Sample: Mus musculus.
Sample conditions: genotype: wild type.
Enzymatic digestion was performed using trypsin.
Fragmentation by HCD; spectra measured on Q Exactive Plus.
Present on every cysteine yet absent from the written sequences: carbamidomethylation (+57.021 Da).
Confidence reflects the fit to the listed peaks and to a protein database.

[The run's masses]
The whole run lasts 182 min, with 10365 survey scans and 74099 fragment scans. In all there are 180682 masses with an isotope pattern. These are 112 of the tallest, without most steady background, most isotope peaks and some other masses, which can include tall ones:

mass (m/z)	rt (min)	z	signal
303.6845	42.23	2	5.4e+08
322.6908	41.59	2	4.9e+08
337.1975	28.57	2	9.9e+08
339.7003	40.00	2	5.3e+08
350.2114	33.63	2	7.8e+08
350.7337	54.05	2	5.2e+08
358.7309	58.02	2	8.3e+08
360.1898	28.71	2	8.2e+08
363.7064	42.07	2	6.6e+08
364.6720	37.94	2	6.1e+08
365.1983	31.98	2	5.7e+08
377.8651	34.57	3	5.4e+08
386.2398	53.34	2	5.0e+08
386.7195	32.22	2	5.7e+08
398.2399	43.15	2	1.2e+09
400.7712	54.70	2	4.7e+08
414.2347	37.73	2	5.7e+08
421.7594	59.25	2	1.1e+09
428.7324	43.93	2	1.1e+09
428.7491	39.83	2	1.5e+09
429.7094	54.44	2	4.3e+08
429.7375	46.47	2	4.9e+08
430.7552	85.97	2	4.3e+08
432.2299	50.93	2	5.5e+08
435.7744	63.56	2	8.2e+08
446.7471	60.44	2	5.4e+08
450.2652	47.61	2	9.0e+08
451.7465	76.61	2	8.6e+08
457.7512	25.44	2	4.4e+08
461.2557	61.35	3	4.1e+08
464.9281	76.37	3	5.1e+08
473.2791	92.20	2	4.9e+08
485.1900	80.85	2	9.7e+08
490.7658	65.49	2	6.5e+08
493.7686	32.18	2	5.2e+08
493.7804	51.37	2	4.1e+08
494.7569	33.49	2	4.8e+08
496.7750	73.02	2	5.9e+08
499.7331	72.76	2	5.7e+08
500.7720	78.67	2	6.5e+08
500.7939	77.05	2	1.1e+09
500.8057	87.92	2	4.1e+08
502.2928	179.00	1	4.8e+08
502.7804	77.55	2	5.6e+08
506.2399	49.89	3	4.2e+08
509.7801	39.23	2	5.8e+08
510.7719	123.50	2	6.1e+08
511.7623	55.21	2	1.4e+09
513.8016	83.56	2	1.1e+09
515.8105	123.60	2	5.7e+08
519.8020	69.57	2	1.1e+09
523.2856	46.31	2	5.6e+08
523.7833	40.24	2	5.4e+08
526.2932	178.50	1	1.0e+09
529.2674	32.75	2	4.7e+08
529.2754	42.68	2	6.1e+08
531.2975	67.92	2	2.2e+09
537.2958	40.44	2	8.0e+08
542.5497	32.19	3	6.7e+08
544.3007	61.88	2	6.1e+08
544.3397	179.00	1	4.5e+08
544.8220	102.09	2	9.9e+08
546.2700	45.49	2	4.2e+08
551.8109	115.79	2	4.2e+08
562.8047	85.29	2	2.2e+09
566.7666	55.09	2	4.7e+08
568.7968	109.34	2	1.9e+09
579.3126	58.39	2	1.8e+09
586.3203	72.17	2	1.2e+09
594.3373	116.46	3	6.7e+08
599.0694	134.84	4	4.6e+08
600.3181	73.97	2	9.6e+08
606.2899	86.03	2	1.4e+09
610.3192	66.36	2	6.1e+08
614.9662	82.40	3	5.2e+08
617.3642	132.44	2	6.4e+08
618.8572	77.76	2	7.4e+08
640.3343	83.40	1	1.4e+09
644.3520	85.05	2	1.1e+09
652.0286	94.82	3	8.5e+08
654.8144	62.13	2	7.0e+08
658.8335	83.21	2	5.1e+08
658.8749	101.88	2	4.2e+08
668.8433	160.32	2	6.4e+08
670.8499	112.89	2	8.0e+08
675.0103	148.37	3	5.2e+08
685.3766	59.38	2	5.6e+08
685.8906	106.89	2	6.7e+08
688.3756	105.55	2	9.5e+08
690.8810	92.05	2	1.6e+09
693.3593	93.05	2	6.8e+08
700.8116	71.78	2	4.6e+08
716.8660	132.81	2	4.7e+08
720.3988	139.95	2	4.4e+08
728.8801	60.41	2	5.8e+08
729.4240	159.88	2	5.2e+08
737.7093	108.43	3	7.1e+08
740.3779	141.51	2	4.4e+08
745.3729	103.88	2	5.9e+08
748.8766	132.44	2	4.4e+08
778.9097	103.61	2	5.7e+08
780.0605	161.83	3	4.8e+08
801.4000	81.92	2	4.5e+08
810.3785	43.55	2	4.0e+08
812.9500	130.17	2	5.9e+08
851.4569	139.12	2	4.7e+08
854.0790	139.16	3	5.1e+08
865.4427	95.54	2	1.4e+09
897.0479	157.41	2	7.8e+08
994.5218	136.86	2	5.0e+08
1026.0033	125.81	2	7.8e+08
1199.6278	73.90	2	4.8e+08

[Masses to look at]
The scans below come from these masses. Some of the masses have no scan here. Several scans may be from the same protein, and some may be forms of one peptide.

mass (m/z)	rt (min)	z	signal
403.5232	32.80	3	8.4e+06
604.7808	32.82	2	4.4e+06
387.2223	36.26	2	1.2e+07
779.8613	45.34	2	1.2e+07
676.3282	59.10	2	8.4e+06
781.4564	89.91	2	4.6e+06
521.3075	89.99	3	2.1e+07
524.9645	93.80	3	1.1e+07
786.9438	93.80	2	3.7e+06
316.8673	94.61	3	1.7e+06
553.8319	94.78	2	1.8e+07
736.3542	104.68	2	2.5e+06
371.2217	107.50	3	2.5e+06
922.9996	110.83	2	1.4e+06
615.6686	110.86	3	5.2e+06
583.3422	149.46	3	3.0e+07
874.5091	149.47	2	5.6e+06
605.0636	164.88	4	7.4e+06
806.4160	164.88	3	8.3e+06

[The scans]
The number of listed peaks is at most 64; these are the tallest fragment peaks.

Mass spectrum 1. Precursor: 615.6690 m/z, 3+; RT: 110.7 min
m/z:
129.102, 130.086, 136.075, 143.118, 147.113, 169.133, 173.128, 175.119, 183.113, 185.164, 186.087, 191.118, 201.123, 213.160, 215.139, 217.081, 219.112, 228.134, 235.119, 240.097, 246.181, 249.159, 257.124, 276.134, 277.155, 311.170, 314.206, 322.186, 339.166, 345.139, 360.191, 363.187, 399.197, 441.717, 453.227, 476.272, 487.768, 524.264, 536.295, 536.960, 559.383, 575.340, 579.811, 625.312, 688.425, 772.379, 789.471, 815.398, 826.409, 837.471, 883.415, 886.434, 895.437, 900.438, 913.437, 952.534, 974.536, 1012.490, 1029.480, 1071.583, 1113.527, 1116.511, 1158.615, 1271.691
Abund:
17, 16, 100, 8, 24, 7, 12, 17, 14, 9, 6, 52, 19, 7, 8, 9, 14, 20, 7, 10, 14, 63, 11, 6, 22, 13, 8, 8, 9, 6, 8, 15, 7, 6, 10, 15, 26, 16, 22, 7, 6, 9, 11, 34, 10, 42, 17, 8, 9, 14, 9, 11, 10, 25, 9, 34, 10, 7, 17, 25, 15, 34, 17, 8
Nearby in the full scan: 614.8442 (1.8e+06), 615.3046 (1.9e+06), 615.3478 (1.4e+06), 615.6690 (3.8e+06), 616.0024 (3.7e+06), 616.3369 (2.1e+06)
Candidate: AFQGAVISPHYDSLLVK
Match probability: 99%
Peak annotations: y1-H2O at 129.102; y1-NH3 at 130.086; Y immonium at 136.075; y1 at 147.113; a2 at 191.118; b2 at 219.112; internal-GAV at 228.134; y2 at 246.181; internal-QGA at 257.124; internal-SLL at 314.206; y8²⁺ at 487.768; y9²⁺ at 536.295; y5 at 559.383; y10²⁺ at 579.811; y7 at 837.471; y8 at 974.536; y9 at 1071.583; y10 at 1158.615; y11 at 1271.691

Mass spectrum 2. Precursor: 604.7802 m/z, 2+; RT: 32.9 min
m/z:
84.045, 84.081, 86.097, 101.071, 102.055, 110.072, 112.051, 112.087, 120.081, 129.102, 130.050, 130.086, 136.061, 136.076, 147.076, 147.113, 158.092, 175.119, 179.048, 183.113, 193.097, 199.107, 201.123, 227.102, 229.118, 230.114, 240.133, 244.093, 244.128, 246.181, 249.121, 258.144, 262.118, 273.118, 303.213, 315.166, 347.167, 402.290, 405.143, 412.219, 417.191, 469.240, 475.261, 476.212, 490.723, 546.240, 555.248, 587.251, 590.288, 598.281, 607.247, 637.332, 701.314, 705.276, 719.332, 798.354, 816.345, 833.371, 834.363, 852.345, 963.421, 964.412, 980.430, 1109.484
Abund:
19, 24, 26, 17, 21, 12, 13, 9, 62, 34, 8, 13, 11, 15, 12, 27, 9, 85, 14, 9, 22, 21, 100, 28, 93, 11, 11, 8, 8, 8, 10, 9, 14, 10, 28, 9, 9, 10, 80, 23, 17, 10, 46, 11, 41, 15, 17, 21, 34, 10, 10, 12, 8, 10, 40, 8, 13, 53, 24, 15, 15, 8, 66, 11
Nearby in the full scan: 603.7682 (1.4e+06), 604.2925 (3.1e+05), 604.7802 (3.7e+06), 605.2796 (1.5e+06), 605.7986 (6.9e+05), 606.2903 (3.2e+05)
Candidate: VEFNEDGDRK
Match probability: 99%
Peak annotations: E-H2O immonium at 84.045; K-NH3 immonium at 84.081; E immonium at 102.055; R-NH3 immonium at 112.087; F immonium at 120.081; y1-H2O at 129.102; y1-NH3 at 130.086; y1 at 147.113; a2 at 201.123; b2 at 229.118; internal-NE at 244.093; internal-FN at 262.118; y2 at 303.213; y7²⁺ at 417.191; y4 at 475.261; y8²⁺ at 490.723; y9-H2O²⁺ at 546.240; y9²⁺ at 555.248; y5 at 590.288; y6-H2O at 701.314; y6 at 719.332; y7-NH3 at 816.345; y7 at 833.371; y8-NH3 at 963.421; y9 at 1109.484

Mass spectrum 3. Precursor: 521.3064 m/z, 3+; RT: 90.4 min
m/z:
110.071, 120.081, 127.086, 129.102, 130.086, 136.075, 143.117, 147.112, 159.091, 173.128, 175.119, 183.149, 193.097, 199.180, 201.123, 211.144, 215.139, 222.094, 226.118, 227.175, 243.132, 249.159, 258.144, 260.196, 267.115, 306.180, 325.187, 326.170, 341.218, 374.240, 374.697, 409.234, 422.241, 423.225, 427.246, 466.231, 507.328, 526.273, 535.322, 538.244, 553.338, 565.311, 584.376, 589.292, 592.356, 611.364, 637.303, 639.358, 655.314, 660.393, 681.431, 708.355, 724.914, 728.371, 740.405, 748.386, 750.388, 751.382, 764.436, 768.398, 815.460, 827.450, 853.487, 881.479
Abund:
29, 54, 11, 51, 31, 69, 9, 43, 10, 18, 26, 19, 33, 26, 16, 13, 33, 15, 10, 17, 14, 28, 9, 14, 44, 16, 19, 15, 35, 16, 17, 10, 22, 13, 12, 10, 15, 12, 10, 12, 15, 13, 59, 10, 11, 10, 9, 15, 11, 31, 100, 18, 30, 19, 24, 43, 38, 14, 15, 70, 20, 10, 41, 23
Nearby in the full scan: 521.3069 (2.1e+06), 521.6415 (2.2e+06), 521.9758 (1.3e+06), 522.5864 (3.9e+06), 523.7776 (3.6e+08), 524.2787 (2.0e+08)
Candidate: IEGRPGASLPPLNLK
Match probability: 99%
Peak annotations: y1-H2O at 129.102; y1-NH3 at 130.086; y1 at 147.112; a2 at 215.139; internal-PGA at 226.118; b2 at 243.132; y2 at 260.196; internal-PLN at 325.187; y6²⁺ at 341.218; y3 at 374.240; internal-PPLN at 422.241; internal-PPLNL at 535.322; y5 at 584.376; y13²⁺ at 660.393; y6 at 681.431; y14²⁺ at 724.914; a8 at 740.405; b8-H2O at 750.388; b8-NH3 at 751.382; b8 at 768.398; a9 at 853.487; b9 at 881.479

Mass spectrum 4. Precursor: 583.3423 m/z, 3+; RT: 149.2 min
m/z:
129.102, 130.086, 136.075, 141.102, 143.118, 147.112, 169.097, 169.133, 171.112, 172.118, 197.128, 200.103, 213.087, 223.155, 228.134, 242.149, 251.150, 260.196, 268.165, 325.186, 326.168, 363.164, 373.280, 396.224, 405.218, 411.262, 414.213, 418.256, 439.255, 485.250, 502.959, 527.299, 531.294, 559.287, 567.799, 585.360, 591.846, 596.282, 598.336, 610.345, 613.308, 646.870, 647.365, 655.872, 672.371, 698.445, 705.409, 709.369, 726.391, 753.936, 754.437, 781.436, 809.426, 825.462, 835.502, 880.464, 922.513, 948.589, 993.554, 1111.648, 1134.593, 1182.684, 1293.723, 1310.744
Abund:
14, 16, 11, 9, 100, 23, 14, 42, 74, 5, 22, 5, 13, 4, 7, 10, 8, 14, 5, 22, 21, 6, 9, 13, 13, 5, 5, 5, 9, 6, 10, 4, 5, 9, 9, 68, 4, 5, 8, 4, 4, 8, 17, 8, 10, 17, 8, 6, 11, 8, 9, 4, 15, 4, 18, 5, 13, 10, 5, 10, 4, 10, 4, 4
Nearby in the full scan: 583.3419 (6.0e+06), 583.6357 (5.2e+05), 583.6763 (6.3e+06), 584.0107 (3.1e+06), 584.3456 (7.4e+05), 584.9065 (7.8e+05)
Candidate: GLAPVQAYLHIPDIIK
Match probability: 99%
Peak annotations: y1-H2O at 129.102; y1-NH3 at 130.086; Y immonium at 136.075; internal-AP-CO at 141.102; a2 at 143.118; y1 at 147.112; internal-AP at 169.097; internal-PV-CO at 169.133; b2 at 171.112; b2 13C at 172.118; internal-PV at 197.128; internal-QA at 200.103; internal-PD at 213.087; internal-LH-CO at 223.155; internal-VQ at 228.134; b3 at 242.149; internal-LH at 251.150; y2 at 260.196; internal-APV at 268.165; internal-PVQ at 325.186; internal-IPD at 326.168; internal-QAY at 363.164; y3 at 373.280; internal-APVQ at 396.224; internal-YLH at 414.213; y7²⁺ at 418.256; internal-IPDI at 439.255; internal-AYLH at 485.250; y13³⁺ at 502.959; internal-YLHI at 527.299; internal-PVQAY at 559.287; y5 at 585.360; y10²⁺ at 591.846; y11-H2O²⁺ at 646.870; y11-NH3²⁺ at 647.365; y11²⁺ at 655.872; internal-PVQAYL at 672.371; y6 at 698.445; y12²⁺ at 705.409; y13²⁺ at 753.936; y13²⁺ 13C at 754.437; y7 at 835.502; y8 at 948.589; y9 at 1111.648; y10 at 1182.684; y11-NH3 at 1293.723; y11 at 1310.744

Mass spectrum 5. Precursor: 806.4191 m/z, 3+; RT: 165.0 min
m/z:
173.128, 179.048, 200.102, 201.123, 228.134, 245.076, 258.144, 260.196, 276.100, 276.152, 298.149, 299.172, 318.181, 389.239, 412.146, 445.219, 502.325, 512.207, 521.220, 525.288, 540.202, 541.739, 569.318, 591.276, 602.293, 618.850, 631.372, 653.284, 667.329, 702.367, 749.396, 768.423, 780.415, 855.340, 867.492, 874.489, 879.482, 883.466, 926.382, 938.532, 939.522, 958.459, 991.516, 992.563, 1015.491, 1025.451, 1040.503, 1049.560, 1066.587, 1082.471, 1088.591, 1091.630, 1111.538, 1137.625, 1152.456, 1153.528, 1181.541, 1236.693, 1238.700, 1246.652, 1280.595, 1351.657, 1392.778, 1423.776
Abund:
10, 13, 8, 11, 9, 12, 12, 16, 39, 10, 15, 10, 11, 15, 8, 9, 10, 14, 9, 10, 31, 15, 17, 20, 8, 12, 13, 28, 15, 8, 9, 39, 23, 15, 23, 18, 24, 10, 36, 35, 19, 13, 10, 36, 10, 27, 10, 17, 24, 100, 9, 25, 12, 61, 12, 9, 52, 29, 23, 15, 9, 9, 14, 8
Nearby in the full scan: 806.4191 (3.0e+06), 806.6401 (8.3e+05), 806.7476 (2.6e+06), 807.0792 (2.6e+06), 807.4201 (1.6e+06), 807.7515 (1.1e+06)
Candidate: N(deam)ESAHISDAVGVVAQAVHELLEK
Match probability: 98%
Peak annotations: internal-IS-CO at 173.128; internal-AQ at 200.102; internal-IS at 201.123; internal-AVG at 228.134; b2 at 245.076; y2-H2O at 258.144; y2 at 276.152; internal-VAQ at 299.172; y3 at 389.239; y4 at 502.325; a5 at 512.207; y9-NH3²⁺ at 525.288; b5 at 540.202; b11²⁺ at 541.739; y10²⁺ at 569.318; b12²⁺ at 591.276; y11²⁺ at 618.850; y5 at 631.372; b6 at 653.284; b14-H2O²⁺ at 667.329; y6 at 768.423; b8 at 855.340; y7 at 867.492; b9 at 926.382; y8 at 938.532; y18²⁺ at 939.522; b19²⁺ at 958.459; b10 at 1025.451; y9-NH3 at 1049.560; y9 at 1066.587; b11 at 1082.471; y10 at 1137.625; b12 at 1181.541; y11 at 1236.693; b13 at 1280.595; b14 at 1351.657; y13 at 1392.778

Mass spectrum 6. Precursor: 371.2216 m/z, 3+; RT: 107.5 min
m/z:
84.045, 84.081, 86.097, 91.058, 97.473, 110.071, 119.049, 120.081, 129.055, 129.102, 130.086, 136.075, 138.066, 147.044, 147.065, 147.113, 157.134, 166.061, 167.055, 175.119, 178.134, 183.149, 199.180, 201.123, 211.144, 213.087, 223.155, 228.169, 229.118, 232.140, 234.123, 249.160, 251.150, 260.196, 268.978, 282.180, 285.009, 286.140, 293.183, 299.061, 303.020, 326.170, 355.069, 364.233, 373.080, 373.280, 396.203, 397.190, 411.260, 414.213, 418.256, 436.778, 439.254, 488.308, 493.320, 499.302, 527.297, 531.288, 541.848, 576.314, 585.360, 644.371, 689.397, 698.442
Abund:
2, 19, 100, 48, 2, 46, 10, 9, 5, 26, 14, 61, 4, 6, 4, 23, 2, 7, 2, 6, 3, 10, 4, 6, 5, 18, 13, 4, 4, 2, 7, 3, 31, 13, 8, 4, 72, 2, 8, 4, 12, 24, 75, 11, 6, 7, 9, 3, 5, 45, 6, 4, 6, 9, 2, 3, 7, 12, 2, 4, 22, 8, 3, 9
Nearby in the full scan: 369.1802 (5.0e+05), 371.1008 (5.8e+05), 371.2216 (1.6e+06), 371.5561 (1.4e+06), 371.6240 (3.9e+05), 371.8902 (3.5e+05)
Compared with scan 4, this peptide measures about 636.36 Da lighter. Recurring here: that scan's y1, y2, y3, y5, y6 and y7²⁺.
Candidate: YLHIPDIIK
Match probability: 99%
Peak annotations: K-NH3 immonium at 84.081; L/I immonium at 86.097; H immonium at 110.071; y1-H2O at 129.102; y1-NH3 at 130.086; Y immonium at 136.075; y1 at 147.113; internal-IP-CO at 183.149; internal-DI-CO at 201.123; internal-IP at 211.144; internal-PD at 213.087; internal-LH-CO at 223.155; internal-DI at 229.118; a2 at 249.160; internal-LH at 251.150; y2 at 260.196; y5²⁺ at 293.183; internal-IPD at 326.170; internal-LHI at 364.233; y3 at 373.280; b3-H2O at 396.203; b3 at 414.213; y7²⁺ at 418.256; internal-IPDI at 439.254; y4 at 488.308; a4 at 499.302; b4 at 527.297; y5 at 585.360; y6 at 698.442

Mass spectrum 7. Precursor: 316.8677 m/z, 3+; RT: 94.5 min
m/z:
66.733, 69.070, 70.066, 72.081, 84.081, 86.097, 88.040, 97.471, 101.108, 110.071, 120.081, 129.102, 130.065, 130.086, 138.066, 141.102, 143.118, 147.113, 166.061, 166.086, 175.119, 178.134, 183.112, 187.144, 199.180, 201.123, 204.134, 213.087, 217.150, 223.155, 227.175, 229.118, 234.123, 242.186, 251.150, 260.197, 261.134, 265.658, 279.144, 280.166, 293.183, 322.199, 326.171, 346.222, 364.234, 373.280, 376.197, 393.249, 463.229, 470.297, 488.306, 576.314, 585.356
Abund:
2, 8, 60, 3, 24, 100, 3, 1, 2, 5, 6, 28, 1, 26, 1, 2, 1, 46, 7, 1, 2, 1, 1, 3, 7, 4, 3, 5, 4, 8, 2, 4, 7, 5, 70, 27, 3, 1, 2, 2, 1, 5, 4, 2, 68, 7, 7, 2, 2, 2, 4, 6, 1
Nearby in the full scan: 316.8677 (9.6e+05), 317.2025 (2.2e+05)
Against scan 6, the neutral mass is about 163.06 Da lighter. Shared peaks include scan 6's y1, y2, y3, y4, y5 and y5²⁺. Shifted by that mass: that scan's b3 to 251.150 (b2 here), b4 to 364.234 (b3 here).
Candidate: LHIPDIIK
Match probability: 99%
Peak annotations: P immonium at 70.066; K-NH3 immonium at 84.081; L/I immonium at 86.097; D immonium at 88.040; K immonium at 101.108; H immonium at 110.071; y1-H2O at 129.102; y1-NH3 at 130.086; y1 at 147.113; y3²⁺ at 187.144; internal-II-CO at 199.180; internal-DI-CO at 201.123; internal-PD at 213.087; a2 at 223.155; internal-II at 227.175; internal-DI at 229.118; y2-H2O at 242.186; b2 at 251.150; y2 at 260.197; y5²⁺ at 293.183; internal-IPD at 326.171; b3-H2O at 346.222; b3 at 364.234; y3 at 373.280; internal-HIPD at 463.229; y4-H2O at 470.297; y4 at 488.306; b5 at 576.314; y5 at 585.356

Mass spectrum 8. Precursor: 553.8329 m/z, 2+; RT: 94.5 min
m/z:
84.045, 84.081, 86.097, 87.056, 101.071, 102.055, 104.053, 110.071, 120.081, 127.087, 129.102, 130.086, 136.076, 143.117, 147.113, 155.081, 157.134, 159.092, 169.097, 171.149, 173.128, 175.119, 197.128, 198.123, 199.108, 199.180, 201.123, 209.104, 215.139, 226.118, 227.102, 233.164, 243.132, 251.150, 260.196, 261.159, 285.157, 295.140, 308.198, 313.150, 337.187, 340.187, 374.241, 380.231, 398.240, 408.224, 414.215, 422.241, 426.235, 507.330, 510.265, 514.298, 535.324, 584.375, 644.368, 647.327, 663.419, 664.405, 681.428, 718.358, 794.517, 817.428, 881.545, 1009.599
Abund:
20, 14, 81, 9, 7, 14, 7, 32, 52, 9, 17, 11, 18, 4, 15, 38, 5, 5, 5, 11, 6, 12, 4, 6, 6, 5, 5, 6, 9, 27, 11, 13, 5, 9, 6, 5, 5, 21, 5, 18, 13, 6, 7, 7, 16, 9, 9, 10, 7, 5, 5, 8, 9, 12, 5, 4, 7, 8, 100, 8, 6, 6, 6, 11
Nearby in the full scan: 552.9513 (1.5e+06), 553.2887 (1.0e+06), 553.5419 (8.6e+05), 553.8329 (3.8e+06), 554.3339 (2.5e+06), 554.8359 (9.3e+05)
Against scan 3, this peptide measures about 455.25 Da lighter. Shared peaks include scan 3's y1, y2, y3, y5 and y6. Shifted by that mass: scan 3's b8 to 313.150 (b4 here), b9 to 426.235 (b5 here).
Candidate: PGASLPPLNLK
Match probability: 99%
Peak annotations: K-NH3 immonium at 84.081; L/I immonium at 86.097; N immonium at 87.056; a2 at 127.087; y1-H2O at 129.102; y1-NH3 at 130.086; y1 at 147.113; b2 at 155.081; internal-SL-CO at 173.128; a3 at 198.123; internal-SL at 201.123; b3 at 226.118; y2 at 260.196; a4 at 285.157; b4-H2O at 295.140; internal-LPP at 308.198; b4 at 313.150; y3 at 374.241; a5 at 398.240; b5-H2O at 408.224; internal-PPLN at 422.241; b5 at 426.235; internal-PPLNL at 535.324; y5 at 584.375; y6-NH3 at 664.405; y6 at 681.428; y7 at 794.517; y8 at 881.545; y10 at 1009.599

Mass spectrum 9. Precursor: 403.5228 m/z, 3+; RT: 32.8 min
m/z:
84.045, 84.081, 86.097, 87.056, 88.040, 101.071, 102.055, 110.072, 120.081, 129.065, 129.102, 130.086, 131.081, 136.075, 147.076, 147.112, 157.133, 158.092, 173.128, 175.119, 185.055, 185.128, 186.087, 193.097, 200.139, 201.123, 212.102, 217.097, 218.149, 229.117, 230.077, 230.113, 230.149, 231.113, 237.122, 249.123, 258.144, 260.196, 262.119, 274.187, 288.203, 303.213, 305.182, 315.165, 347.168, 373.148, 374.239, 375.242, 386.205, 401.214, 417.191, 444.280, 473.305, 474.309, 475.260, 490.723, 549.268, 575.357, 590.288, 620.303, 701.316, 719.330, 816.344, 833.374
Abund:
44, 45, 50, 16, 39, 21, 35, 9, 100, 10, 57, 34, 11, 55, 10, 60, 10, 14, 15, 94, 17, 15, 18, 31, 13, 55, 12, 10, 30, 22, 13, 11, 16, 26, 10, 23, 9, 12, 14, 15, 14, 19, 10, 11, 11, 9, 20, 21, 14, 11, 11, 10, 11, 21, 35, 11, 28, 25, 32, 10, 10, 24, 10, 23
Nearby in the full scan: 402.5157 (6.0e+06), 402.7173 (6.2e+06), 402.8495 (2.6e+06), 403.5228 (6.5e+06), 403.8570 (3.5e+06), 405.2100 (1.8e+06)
The same neutral mass as scan 2, in a different charge state and at about the same time. Recurring here: that scan's y1, y2, y4, y5, y6, y7, y7²⁺ and y8²⁺.
Candidate: VEFNEDGDRK
Match probability: 99%
Peak annotations: E-H2O immonium at 84.045; K-NH3 immonium at 84.081; N immonium at 87.056; D immonium at 88.040; E immonium at 102.055; F immonium at 120.081; y1-H2O at 129.102; y1-NH3 at 130.086; y1 at 147.112; a2 at 201.123; b2 at 229.117; y2 at 303.213; y3-NH3 at 401.214; y7²⁺ at 417.191; y4 at 475.260; y8²⁺ at 490.723; y5 at 590.288; y6-H2O at 701.316; y6 at 719.330; y7-NH3 at 816.344; y7 at 833.374

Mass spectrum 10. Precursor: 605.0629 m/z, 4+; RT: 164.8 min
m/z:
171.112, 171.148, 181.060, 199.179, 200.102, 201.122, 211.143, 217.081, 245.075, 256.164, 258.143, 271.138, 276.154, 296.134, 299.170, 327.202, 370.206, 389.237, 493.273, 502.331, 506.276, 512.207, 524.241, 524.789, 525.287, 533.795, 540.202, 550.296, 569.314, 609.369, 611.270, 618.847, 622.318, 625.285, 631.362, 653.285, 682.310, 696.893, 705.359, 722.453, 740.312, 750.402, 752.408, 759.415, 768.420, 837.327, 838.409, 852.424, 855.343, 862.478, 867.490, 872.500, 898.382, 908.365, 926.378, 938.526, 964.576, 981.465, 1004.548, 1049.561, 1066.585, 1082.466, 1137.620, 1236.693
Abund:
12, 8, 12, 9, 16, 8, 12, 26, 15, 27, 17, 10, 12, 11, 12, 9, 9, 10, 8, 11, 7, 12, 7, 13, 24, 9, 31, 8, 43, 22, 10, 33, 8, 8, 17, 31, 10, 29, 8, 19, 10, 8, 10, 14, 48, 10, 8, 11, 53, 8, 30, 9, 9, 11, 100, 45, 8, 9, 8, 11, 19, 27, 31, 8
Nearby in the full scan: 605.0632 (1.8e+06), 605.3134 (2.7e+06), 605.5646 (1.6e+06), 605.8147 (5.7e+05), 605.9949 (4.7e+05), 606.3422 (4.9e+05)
Same neutral mass as scan 5, in a different charge state and at about the same time. Shared peaks include that scan's y6, y7, y8, y9, y10, y10²⁺, y11 and y11²⁺.
Candidate: N(deam)ESAHISDAVGVVAQAVHELLEK
Match probability: 98%
Peak annotations: internal-AV at 171.112; internal-AQ at 200.102; internal-IS at 201.122; a2 at 217.081; b2 at 245.075; internal-VGV at 256.164; y2-H2O at 258.143; internal-AQA at 271.138; y2 at 276.154; internal-SAH at 296.134; internal-VAQ at 299.170; internal-AVGV at 327.202; internal-VAQA at 370.206; y3 at 389.237; internal-HELL at 493.273; a5 at 512.207; y9-H2O²⁺ at 524.789; y9-NH3²⁺ at 525.287; y9²⁺ at 533.795; b5 at 540.202; y10²⁺ at 569.314; y11²⁺ at 618.847; y5 at 631.362; b6 at 653.285; y13²⁺ at 696.893; b7 at 740.312; y6 at 768.420; b8-H2O at 837.327; b8 at 855.343; y7 at 867.490; a9 at 898.382; b9-H2O at 908.365; b9 at 926.378; y8 at 938.526; y9-NH3 at 1049.561; y9 at 1066.585; b11 at 1082.466; y10 at 1137.620; y11 at 1236.693

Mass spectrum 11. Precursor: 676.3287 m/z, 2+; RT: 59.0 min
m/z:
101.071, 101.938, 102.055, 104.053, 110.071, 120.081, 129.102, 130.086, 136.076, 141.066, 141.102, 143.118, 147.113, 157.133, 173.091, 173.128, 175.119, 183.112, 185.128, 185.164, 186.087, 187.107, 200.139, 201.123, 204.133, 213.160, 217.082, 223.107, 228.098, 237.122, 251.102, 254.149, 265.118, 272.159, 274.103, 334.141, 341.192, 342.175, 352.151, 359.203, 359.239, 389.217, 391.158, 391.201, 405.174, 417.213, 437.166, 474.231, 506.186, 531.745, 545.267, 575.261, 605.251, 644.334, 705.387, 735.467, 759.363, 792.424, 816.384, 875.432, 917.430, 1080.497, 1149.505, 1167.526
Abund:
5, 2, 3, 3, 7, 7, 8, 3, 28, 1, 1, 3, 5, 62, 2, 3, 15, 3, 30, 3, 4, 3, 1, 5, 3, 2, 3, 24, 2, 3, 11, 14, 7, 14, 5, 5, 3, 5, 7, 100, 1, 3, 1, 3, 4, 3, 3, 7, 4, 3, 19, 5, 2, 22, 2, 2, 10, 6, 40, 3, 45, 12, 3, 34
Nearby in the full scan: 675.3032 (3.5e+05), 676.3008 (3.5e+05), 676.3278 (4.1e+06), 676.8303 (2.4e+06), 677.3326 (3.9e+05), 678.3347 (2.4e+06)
Candidate: AISYTGDVADPSR
Match probability: 99%
Peak annotations: Y immonium at 136.076; a2 at 157.133; internal-IS-CO at 173.128; y1 at 175.119; internal-IS-H2O at 183.112; b2 at 185.128; internal-IS at 201.123; internal-SY-CO at 223.107; internal-YT-CO at 237.122; internal-SY at 251.102; b3-H2O at 254.149; internal-YT at 265.118; b3 at 272.159; internal-TGD at 274.103; internal-SYT-H2O at 334.141; y3-H2O at 341.192; y3-NH3 at 342.175; internal-SYT at 352.151; y3 at 359.203; b4-H2O at 417.213; internal-YTGD at 437.166; y4 at 474.231; y10-H2O²⁺ at 531.745; y5 at 545.267; y11-H2O²⁺ at 575.261; y6 at 644.334; y7 at 759.363; y8 at 816.384; y9 at 917.430; y10 at 1080.497; y11-H2O at 1149.505; y11 at 1167.526

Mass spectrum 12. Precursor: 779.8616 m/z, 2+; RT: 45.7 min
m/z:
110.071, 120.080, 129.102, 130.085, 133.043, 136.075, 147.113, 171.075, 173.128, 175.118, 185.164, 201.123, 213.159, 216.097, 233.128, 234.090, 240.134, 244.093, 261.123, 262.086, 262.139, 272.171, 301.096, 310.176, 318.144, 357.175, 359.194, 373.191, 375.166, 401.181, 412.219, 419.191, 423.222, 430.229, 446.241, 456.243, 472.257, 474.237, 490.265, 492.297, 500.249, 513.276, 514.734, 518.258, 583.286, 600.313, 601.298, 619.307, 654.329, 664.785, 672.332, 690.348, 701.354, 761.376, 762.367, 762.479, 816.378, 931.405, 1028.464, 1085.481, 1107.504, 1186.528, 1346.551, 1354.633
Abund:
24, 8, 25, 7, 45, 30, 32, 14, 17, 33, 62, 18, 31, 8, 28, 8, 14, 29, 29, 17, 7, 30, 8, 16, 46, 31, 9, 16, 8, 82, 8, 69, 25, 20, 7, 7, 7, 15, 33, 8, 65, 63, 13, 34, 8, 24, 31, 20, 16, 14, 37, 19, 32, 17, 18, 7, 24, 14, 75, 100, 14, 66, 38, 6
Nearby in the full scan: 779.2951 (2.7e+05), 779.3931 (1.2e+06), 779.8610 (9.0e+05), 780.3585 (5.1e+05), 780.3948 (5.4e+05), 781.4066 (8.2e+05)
Candidate: VICTGPN(deam)DTSPGSPR
Match probability: 99%
Peak annotations: C(cam) immonium at 133.043; y1 at 175.118; a2 at 185.164; b2 at 213.159; y2 at 272.171; b3 at 373.191; internal-ICT at 375.166; a4 at 446.241; b4 at 474.237; y5 at 513.276; y10²⁺ at 514.734; y6-NH3 at 583.286; y6 at 600.313; y13-H2O²⁺ at 664.785; y7 at 701.354; y8 at 816.378; y9 at 931.405; y10 at 1028.464; y11 at 1085.481; y12 at 1186.528; y13 at 1346.551

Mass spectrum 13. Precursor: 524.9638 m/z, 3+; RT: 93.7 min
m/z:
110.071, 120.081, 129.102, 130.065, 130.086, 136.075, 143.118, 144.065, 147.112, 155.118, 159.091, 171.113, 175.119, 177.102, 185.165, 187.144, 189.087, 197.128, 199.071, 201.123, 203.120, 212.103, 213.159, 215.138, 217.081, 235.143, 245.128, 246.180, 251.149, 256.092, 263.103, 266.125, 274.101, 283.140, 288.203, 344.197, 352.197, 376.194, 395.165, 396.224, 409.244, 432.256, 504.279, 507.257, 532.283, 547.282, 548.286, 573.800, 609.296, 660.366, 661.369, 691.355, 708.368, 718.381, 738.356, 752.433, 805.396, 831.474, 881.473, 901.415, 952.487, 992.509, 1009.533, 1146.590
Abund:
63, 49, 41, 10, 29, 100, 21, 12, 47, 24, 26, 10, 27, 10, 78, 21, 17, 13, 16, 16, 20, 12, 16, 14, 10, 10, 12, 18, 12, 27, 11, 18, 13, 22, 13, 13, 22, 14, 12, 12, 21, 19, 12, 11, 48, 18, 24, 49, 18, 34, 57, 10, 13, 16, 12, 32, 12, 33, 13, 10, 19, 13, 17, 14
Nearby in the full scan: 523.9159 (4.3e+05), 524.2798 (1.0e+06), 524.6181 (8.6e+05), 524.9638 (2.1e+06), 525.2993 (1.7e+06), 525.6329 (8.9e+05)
Candidate: IVTIHQEPFVYVK
Match probability: 99%
Peak annotations: H immonium at 110.071; F immonium at 120.081; y1-H2O at 129.102; y1-NH3 at 130.086; Y immonium at 136.075; y1 at 147.112; a2 at 185.165; b2 at 213.159; y2 at 246.180; internal-PFV at 344.197; internal-TIH at 352.197; internal-HQE at 395.165; y3 at 409.244; internal-PFVY at 507.257; y9²⁺ at 573.800; y6 at 752.433; y7 at 881.473; y8-NH3 at 992.509; y8 at 1009.533; y9 at 1146.590

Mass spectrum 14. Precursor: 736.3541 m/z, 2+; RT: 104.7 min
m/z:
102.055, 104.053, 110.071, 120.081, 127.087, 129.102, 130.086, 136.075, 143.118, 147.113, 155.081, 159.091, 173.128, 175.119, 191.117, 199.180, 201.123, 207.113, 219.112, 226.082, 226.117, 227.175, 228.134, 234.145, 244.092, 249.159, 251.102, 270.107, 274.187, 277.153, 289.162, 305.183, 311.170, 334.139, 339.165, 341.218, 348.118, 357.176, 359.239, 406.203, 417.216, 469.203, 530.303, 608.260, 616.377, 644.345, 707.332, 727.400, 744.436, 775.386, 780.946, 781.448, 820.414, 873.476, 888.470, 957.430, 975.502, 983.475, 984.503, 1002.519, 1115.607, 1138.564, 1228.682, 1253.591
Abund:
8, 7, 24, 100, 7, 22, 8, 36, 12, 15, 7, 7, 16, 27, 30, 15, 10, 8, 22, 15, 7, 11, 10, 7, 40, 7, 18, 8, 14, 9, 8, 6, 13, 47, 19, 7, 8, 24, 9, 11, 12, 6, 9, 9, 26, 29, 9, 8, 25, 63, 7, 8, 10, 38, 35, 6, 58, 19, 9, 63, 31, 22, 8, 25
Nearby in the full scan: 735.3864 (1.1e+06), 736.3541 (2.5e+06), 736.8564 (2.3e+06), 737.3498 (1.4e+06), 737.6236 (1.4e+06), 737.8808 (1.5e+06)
Candidate: FAN(deam)YSIMNLQNR
Match probability: 99%
Peak annotations: M immonium at 104.053; F immonium at 120.081; Y immonium at 136.075; internal-SI-CO at 173.128; y1 at 175.119; a2 at 191.117; internal-SI at 201.123; b2 at 219.112; internal-NL at 228.134; internal-YS at 251.102; y2 at 289.162; b3 at 334.139; y3 at 417.216; y4 at 530.303; y5 at 644.345; y6 at 775.386; y7 at 888.470; y8 at 975.502; y9 at 1138.564; y10 at 1253.591

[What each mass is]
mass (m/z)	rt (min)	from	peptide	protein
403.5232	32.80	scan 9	VEFNEDGDRK	Grin1
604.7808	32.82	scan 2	VEFNEDGDRK	Grin1
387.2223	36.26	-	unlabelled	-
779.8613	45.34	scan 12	VICTGPN(deam)DTSPGSPR	Grin1
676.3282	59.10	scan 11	AISYTGDVADPSR	Pc
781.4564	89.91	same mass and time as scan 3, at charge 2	IEGRPGASLPPLNLK	Pc
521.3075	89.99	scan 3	IEGRPGASLPPLNLK	Pc
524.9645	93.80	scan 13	IVTIHQEPFVYVK	Grin1
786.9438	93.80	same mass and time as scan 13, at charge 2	IVTIHQEPFVYVK	Grin1
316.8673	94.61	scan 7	LHIPDIIK	Pc
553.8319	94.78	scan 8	PGASLPPLNLK	Pc
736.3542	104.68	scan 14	FAN(deam)YSIMNLQNR	Grin1
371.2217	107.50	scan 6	YLHIPDIIK	Pc
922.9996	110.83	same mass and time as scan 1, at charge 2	AFQGAVISPHYDSLLVK	Pc
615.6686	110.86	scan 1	AFQGAVISPHYDSLLVK	Pc
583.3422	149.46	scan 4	GLAPVQAYLHIPDIIK	Pc
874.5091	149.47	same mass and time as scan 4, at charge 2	GLAPVQAYLHIPDIIK	Pc
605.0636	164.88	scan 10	N(deam)ESAHISDAVGVVAQAVHELLEK	Grin1
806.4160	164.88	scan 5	N(deam)ESAHISDAVGVVAQAVHELLEK	Grin1

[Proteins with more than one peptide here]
- Scans 1, 3, 4, 6, 7, 8 and 11: 7 peptides of Pyruvate carboxylase, mitochondrial (Pc, Q05920). These scans cover residues 89-104, 412-428, 703-715 and 974-988 of its 1178 residues.
- Scans 2, 5, 9, 10, 12, 13 and 14: 5 peptides of Glutamate receptor ionotropic, NMDA 1 (Grin1, P35438). These scans cover residues 276-298, 338-359, 400-412 and 434-448 of its 938 residues.